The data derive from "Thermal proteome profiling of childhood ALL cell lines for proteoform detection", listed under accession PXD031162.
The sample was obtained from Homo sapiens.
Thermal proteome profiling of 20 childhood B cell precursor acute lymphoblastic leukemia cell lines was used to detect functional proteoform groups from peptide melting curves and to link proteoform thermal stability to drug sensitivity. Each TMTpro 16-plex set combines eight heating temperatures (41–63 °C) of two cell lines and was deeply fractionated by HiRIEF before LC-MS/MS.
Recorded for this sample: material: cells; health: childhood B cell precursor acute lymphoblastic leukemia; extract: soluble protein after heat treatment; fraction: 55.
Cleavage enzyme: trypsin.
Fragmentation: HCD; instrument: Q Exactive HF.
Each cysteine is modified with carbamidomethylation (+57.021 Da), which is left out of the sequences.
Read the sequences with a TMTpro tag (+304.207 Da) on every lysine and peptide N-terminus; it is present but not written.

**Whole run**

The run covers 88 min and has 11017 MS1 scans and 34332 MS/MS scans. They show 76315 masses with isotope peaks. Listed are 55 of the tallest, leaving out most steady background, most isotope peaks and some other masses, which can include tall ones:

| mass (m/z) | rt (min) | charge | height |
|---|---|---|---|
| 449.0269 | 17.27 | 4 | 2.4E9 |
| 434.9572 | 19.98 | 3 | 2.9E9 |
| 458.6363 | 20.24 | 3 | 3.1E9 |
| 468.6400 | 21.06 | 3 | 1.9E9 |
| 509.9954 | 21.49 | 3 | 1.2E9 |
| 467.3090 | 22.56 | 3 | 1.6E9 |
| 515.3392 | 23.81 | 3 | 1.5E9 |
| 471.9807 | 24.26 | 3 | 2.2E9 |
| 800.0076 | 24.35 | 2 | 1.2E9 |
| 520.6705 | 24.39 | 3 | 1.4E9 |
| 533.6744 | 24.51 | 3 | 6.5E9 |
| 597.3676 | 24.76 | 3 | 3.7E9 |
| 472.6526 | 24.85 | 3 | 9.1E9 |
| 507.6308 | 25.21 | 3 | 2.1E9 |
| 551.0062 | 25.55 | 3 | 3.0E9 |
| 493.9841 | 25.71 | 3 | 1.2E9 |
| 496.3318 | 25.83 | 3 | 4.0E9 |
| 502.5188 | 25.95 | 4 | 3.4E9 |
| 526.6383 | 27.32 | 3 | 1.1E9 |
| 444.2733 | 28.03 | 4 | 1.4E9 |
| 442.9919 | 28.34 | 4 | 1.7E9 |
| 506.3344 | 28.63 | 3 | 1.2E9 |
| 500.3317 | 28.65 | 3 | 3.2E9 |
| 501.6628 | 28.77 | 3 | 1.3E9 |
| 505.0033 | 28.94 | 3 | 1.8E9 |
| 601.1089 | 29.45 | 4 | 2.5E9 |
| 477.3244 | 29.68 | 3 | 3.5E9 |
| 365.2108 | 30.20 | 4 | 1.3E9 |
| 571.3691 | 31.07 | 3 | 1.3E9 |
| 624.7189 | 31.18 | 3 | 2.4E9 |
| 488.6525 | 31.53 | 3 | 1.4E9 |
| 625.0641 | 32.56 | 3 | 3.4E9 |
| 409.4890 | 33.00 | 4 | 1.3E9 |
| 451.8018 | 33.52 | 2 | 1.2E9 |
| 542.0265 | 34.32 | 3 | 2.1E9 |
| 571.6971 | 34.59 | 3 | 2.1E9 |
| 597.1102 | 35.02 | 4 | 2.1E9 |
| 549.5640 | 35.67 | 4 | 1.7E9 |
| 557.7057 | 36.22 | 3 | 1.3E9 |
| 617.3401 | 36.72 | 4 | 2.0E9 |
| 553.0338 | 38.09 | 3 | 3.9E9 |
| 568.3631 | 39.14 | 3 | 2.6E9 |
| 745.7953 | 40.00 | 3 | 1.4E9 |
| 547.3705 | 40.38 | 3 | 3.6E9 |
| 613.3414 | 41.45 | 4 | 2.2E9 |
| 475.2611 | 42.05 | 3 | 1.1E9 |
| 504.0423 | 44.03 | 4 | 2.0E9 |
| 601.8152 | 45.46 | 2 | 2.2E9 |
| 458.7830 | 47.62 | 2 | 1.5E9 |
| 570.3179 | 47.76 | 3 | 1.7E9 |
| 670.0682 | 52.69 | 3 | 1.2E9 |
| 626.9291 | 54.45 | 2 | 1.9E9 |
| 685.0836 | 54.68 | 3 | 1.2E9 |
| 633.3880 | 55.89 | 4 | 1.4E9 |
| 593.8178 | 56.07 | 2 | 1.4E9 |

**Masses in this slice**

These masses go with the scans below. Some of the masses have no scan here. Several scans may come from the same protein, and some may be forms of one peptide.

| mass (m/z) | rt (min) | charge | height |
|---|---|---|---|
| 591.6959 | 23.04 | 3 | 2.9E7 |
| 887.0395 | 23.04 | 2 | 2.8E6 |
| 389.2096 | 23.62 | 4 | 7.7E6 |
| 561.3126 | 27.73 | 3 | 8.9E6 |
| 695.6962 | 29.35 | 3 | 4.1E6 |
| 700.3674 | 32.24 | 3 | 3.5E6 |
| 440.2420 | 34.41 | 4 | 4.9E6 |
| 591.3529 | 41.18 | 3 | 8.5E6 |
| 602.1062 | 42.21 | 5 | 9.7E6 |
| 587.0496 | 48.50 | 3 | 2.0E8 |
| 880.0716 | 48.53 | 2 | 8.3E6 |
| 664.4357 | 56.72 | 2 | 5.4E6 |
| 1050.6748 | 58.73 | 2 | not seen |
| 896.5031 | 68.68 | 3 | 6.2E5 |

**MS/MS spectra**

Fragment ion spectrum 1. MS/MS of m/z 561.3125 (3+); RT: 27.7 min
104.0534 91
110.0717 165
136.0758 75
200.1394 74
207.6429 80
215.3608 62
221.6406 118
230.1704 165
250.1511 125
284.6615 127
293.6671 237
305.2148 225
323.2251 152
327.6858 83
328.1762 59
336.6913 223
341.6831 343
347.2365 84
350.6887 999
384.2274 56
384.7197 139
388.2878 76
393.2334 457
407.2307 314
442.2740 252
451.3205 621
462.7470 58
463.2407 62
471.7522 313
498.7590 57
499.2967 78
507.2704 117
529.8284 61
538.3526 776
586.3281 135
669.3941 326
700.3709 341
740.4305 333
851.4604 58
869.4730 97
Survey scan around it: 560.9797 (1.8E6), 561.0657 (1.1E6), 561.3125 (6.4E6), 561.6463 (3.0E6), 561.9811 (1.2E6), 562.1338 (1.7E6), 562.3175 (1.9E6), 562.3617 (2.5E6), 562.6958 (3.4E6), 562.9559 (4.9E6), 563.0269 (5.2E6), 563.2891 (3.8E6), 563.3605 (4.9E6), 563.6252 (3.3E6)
Marked peaks: 451.3205 is y1 +K; 538.3526 is y2 +S; 669.3941 is y3 +M; 740.4305 is y4 +A; 869.4730 is y5 +E; 442.2740 is b1 +H; 221.6406 is b1 2+; 499.2967 is b2 +G; 250.1511 is b2 2+; 586.3281 is b3 +S; 293.6671 is b3 2+; 700.3709 is b4 +N; 350.6887 is b4 2+; 407.2307 is b5 2+ +I; 471.7522 is b6 2+ +E; 507.2704 is b7 2+ +A; 851.4604 is y5-H2O; 284.6615 is b3-H2O 2+; 341.6831 is b4-H2O 2+; 462.7470 is b6-H2O 2+; 463.2407 is b6-NH3 2+; 498.7590 is b7-NH3 2+; 104.0534 is immonium M; 110.0717 is immonium H; 305.2148 is cleaved tag
Assignment: HGSNIEAMSK
Estimated confidence: 0.99
Other contenders: nothing close

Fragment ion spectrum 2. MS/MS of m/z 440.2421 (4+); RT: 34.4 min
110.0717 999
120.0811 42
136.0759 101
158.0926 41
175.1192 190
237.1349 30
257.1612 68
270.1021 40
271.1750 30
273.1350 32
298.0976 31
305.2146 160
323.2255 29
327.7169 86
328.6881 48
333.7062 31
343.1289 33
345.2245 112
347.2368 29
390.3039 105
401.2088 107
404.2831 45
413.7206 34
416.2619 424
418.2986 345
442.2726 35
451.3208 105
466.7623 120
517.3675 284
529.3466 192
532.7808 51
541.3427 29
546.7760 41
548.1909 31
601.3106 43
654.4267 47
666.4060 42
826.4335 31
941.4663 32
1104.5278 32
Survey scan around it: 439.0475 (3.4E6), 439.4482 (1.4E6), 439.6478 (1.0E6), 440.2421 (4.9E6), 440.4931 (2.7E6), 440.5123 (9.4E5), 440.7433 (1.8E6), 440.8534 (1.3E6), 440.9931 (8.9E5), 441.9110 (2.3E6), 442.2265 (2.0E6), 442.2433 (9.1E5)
Marked peaks: 175.1192 is y1 +R; 345.2245 is y3 +AV; 416.2619 is y4 +A; 529.3466 is y5 +L; 666.4060 is y6 +H; 333.7062 is y6 2+; 826.4335 is y7 +C; 413.7206 is y7 2+; 941.4663 is y8 +D; 1104.5278 is y9 +Y; 418.2986 is b1 +I; 517.3675 is b2 +V; 654.4267 is b3 +H; 327.7169 is b3 2+; 466.7623 is b5 2+ +YD; 546.7760 is b6 2+ +C; 158.0926 is y1-NH3; 257.1612 is y2-NH3; 390.3039 is a1; 237.1349 is internal VH; 270.1021 is internal CH-CO; 298.0976 is internal CH; 110.0717 is immonium H; 136.0759 is immonium Y; 305.2146 is cleaved tag
Assignment: IVHYDCHLAAVR
Estimated confidence: 0.99
Other contenders: nothing close

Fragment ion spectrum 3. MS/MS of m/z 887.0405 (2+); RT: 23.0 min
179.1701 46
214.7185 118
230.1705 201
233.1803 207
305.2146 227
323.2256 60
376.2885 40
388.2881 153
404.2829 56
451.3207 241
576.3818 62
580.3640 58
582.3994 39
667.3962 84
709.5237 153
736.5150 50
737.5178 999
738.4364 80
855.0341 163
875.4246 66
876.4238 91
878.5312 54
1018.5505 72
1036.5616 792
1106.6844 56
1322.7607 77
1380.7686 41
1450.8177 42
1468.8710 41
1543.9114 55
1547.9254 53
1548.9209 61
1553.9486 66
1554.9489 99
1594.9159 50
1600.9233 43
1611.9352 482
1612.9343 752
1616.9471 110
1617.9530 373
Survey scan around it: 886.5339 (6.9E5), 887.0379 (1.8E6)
Marked peaks: 451.3207 is y1 +K; 580.3640 is y2 +E; 667.3962 is y3 +S; 738.4364 is y4 +A; 1036.5616 is y7 +PSN; 737.5178 is b1 +K; 1106.6844 is b5; 1322.7607 is b7 +SE; 1018.5505 is y7-H2O; 709.5237 is a1; 878.5312 is precursor-NH3 2+; 305.2146 is cleaved tag
Assignment: KPSNASEK
Estimated confidence: 0.99
Other contenders: nothing close

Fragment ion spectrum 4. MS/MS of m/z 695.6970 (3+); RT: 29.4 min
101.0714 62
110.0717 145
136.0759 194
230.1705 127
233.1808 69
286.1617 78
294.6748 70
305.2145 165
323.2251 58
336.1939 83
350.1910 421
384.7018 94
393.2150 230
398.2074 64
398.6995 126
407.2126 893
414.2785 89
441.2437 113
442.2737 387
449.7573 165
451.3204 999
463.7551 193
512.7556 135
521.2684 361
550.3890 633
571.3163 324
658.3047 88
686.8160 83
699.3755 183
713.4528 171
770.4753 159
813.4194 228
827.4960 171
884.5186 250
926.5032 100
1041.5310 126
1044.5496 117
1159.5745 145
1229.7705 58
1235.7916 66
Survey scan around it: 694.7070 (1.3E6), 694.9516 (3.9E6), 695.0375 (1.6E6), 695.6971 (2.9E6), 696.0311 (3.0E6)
Marked peaks: 451.3204 is y1 +K; 550.3890 is y2 +V; 713.4528 is y3 +Y; 770.4753 is y4 +G; 827.4960 is y5 +G; 884.5186 is y6 +G; 1044.5496 is y7 +C; 1159.5745 is y8 +D; 442.2737 is b1 +H; 571.3163 is b2 +E; 286.1617 is b2 2+; 699.3755 is b3 +Q; 350.1910 is b3 2+; 813.4194 is b4 +N; 407.2126 is b4 2+; 926.5032 is b5 +I; 463.7551 is b5 2+; 1041.5310 is b6 +D; 521.2684 is b6 2+; 658.3047 is b9 2+ +CGG; 686.8160 is b10 2+ +G; 398.2074 is b4-H2O 2+; 398.6995 is b4-NH3 2+; 512.7556 is b6-NH3 2+; 414.2785 is a1; 101.0714 is immonium Q; 110.0717 is immonium H; 136.0759 is immonium Y; 305.2145 is cleaved tag
Assignment: HEQNIDCGGGYVK
Estimated confidence: 0.99
Other contenders: nothing close

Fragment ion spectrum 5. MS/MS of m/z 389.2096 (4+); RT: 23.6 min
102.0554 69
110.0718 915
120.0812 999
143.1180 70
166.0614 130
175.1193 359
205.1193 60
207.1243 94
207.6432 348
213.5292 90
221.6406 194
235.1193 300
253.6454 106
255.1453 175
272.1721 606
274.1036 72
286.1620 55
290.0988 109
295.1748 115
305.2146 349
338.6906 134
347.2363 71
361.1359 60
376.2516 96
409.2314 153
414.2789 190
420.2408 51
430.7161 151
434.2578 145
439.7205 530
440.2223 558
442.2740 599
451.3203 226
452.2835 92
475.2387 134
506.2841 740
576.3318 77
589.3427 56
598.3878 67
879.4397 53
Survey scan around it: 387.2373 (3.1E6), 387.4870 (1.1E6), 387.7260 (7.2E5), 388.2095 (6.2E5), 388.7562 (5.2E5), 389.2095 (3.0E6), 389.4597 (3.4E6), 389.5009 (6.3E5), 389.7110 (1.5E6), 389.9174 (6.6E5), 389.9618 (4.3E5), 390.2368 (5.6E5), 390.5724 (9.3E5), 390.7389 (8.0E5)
Marked peaks: 175.1193 is y1 +R; 272.1721 is y2 +P; 409.2314 is y3 +H; 205.1193 is y3 2+; 506.2841 is y4 +P; 253.6454 is y4 2+; 442.2740 is b1 +H; 221.6406 is b1 2+; 589.3427 is b2 +F; 295.1748 is b2 2+; 338.6906 is b3 2+ +S; 439.7205 is b5 2+ +SD; 475.2387 is b6 2+ +A; 255.1453 is y2-NH3; 430.7161 is b5-H2O 2+; 414.2789 is a1; 207.1243 is internal PH-CO; 235.1193 is internal PH; 274.1036 is internal SDA; 290.0988 is internal SSD; 361.1359 is internal SSDA; 110.0718 is immonium H; 120.0812 is immonium F; 305.2146 is cleaved tag; 440.2223 is b5 2+ M+1
Assignment: HFSSDAVPHPR
Estimated confidence: 0.99
Other contenders: nothing close

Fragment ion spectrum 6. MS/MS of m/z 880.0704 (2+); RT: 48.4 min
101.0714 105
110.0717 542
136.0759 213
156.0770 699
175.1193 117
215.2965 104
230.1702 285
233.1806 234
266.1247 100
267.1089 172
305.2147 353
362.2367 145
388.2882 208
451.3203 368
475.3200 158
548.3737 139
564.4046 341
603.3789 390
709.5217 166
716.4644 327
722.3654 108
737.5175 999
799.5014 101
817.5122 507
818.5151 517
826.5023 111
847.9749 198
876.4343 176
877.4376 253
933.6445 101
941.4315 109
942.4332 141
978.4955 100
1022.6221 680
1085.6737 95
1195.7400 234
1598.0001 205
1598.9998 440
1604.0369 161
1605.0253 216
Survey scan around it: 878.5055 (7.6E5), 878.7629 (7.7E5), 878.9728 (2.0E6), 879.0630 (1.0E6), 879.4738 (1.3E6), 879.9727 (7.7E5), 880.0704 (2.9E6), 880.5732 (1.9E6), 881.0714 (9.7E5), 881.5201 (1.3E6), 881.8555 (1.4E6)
Marked peaks: 451.3203 is y1 +K; 564.4046 is y2 +L; 826.5023 is y4 +FD; 1022.6221 is y6 +PV; 737.5175 is b1 +K; 933.6445 is b3 +PV; 1195.7400 is b5 +FD; 709.5217 is a1; 305.2147 is cleaved tag
Assignment: KPVFDLK
Estimated confidence: 0.85
Other contenders: nothing close

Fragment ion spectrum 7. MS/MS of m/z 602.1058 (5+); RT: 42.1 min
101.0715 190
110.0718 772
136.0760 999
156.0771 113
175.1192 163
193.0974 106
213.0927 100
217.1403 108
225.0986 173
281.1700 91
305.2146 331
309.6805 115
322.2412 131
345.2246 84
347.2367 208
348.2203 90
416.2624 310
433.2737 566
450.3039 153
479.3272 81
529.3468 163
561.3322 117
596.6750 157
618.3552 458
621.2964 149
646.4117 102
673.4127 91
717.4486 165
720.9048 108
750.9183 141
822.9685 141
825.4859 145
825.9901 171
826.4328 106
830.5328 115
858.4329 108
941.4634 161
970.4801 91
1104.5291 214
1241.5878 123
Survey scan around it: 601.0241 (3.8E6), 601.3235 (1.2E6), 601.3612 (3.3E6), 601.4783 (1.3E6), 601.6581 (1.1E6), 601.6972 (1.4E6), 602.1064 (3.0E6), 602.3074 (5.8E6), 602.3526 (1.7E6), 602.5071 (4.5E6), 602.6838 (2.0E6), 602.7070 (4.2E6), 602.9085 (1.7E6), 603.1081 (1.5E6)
Relative to scan 2, this peptide measures about 1248.55 Da heavier. Recurring here: scan 2's y1, y3, y4, y5, y7, y8 and y9.
Marked peaks: 175.1192 is y1 +R; 345.2246 is y3 +AV; 416.2624 is y4 +A; 529.3468 is y5 +L; 826.4328 is y7 +CH; 941.4634 is y8 +D; 1104.5291 is y9 +Y; 1241.5878 is y10 +H; 621.2964 is y10 2+; 433.2737 is b1 +Q; 561.3322 is b2 +Q; 618.3552 is b3 +G; 225.0986 is internal SH; 101.0715 is immonium Q; 110.0718 is immonium H; 136.0760 is immonium Y; 305.2146 is cleaved tag
Assignment: QQGYSTVSHFNIVHYDCHLAAVR
Estimated confidence: 0.99
Other contenders: nothing close

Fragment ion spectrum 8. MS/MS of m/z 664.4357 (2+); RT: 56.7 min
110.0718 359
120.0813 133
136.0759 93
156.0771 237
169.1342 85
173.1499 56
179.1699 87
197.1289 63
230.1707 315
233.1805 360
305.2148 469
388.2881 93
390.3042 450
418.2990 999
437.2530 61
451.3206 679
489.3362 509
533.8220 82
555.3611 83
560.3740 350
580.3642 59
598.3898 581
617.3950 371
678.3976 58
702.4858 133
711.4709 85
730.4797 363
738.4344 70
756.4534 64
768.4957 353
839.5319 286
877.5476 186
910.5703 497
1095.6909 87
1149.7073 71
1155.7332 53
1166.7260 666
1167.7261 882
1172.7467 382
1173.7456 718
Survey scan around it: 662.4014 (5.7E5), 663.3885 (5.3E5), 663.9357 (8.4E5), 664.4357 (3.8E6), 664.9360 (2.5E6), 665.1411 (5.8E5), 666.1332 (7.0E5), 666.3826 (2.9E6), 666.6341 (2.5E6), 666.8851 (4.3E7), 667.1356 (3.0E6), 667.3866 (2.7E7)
Marked peaks: 451.3206 is y1 +K; 598.3898 is y2 +F; 711.4709 is y3 +I; 768.4957 is y4 +G; 839.5319 is y5 +A; 910.5703 is y6 +A; 418.2990 is b1 +I; 489.3362 is b2 +A; 560.3740 is b3 +A; 617.3950 is b4 +G; 730.4797 is b5 +I; 877.5476 is b6 +F; 390.3042 is a1; 702.4858 is a5; 120.0813 is immonium F; 305.2148 is cleaved tag
Assignment: IAAGIFK
Estimated confidence: 0.99
Other contenders: nothing close

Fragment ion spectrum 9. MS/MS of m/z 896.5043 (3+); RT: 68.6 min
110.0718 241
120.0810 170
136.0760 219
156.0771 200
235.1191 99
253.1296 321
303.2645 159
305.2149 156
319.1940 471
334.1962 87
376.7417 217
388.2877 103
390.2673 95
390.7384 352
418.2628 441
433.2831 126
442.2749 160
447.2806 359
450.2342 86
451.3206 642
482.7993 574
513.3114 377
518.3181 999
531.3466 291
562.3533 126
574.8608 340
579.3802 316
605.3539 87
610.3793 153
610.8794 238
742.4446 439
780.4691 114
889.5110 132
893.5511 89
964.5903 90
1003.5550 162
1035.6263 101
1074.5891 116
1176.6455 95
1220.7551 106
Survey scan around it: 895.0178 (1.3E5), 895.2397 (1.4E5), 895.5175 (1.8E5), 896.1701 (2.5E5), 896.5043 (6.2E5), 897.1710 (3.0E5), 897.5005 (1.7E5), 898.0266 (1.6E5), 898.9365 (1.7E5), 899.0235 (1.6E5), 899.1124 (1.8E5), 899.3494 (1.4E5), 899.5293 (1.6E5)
Marked peaks: 451.3206 is y1 +K; 579.3802 is y2 +Q; 742.4446 is y3 +Y; 889.5110 is y4 +F; 1003.5550 is y5 +N; 1074.5891 is y6 +A; 442.2749 is b1 +H; 513.3114 is b2 +A; 334.1962 is b4 2+ +PG; 780.4691 is b5 +L; 390.7384 is b5 2+; 893.5511 is b6 +I; 447.2806 is b6 2+; 964.5903 is b7 +A; 482.7993 is b7 2+; 1035.6263 is b8 +A; 518.3181 is b8 2+; 574.8608 is b9 2+ +L; 610.3793 is b10 2+ +A; 562.3533 is y2-NH3; 110.0718 is immonium H; 120.0810 is immonium F; 136.0760 is immonium Y; 305.2149 is cleaved tag; 610.8794 is b10 2+ M+1
Assignment: HAPGLIAALAYETANFYQK picked at isotope +1
Estimated confidence: 0.99
Other contenders: nothing close

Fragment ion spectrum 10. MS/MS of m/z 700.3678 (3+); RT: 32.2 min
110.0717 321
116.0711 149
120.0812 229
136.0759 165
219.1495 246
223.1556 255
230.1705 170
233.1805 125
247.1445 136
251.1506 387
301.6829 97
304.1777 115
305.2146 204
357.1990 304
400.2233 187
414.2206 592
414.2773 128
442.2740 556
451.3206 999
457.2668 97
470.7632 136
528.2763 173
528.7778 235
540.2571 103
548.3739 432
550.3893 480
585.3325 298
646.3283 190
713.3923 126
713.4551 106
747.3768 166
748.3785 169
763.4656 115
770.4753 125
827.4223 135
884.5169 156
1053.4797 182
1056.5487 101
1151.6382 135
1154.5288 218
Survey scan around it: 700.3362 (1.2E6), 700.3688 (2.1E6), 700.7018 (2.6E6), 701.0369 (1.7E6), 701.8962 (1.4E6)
Against scan 4, this peptide measures about 14.01 Da heavier. Shared peaks include that scan's b1, y1, y2, y3, y4 and y6. Shifted by that mass, divided by the ion's charge: scan 4's b2 to 585.3325, b3 to 713.3923, b3 2+ to 357.1990, b4 2+ to 414.2206, b5 2+ to 470.7632.
Marked peaks: 451.3206 is y1 +K; 550.3893 is y2 +V; 713.4551 is y3 +Y; 770.4753 is y4 +G; 884.5169 is y6 +GG; 442.2740 is b1 +H; 585.3325 is b2 +E[+14.0157]; 713.3923 is b3 +Q; 357.1990 is b3 2+; 414.2206 is b4 2+ +N; 470.7632 is b5 2+ +I; 528.2763 is b6 2+ +D; 414.2773 is a1; 110.0717 is immonium H; 136.0759 is immonium Y; 305.2146 is cleaved tag
Assignment: HE[+14.0157]QNIDCGGGYVK
Estimated confidence: 0.90
Other contenders: nothing close

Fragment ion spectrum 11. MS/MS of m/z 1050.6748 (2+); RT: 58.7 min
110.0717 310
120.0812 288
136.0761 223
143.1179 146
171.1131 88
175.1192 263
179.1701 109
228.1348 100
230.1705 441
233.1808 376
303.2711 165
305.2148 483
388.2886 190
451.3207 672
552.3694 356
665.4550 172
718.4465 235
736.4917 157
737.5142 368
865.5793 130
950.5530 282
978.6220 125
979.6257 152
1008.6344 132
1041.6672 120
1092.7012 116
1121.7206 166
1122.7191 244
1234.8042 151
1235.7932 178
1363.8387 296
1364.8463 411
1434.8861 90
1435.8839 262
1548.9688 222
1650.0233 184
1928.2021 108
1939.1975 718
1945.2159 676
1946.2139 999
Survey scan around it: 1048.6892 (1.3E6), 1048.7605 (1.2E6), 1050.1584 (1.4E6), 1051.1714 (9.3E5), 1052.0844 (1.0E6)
Marked peaks: 451.3207 is y1 +K; 552.3694 is y2 +T; 665.4550 is y3 +L; 978.6220 is y6 +LAE; 1008.6344 is b3 +RKD; 1121.7206 is b4 +I; 1234.8042 is b5 +L; 1434.8861 is b7 +AE; 1041.6672 is precursor-NH3 2+; 305.2148 is cleaved tag; 979.6257 is y6 M+1; 1122.7191 is b4 M+1; 1435.8839 is b7 M+1
Assignment: RKDILAELTK picked at isotope +1
Estimated confidence: 0.95
Other contenders: RKDILEALTK picked at isotope +1, probability 0.05
The peaks leave doubt about the order of one residue pair.

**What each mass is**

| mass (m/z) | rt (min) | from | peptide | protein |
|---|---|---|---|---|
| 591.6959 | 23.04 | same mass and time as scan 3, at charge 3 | KPSNASEK | SASH3 |
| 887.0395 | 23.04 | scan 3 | KPSNASEK | SASH3 |
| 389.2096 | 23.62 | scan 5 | HFSSDAVPHPR | UBR4 |
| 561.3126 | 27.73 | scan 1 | HGSNIEAMSK | ACAT2 |
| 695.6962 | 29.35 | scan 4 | HEQNIDCGGGYVK | CALR |
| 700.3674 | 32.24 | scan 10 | HE[+14.0157]QNIDCGGGYVK | CALR |
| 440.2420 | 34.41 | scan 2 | IVHYDCHLAAVR | UBR4 |
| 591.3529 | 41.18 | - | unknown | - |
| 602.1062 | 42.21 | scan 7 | QQGYSTVSHFNIVHYDCHLAAVR | UBR4 |
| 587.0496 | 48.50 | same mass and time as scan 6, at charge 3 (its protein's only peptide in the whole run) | KPVFDLK | NUSAP1 (rests on one peptide) |
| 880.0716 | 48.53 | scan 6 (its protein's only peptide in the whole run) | KPVFDLK | NUSAP1 (rests on one peptide) |
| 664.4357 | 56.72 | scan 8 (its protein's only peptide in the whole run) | IAAGIFK | BROX (rests on one peptide) |
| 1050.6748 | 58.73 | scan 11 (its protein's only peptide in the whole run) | RKDILAELTK picked at isotope +1 | RNF123 (rests on one peptide) |
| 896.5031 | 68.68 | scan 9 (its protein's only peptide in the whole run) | HAPGLIAALAYETANFYQK picked at isotope +1 | BROX (rests on one peptide) |

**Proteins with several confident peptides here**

- Scans 2, 5 and 7: 3 peptides of E3 ubiquitin-protein ligase UBR4 (UBR4, Q5T4S7). These scans cover residues 921-931 and 4874-4896 of its 5183 residues.
- Scans 8 and 9: 2 peptides of BRO1 domain-containing protein BROX (BROX, Q5VW32). These scans cover residues 149-155 and 204-222 of its 411 residues.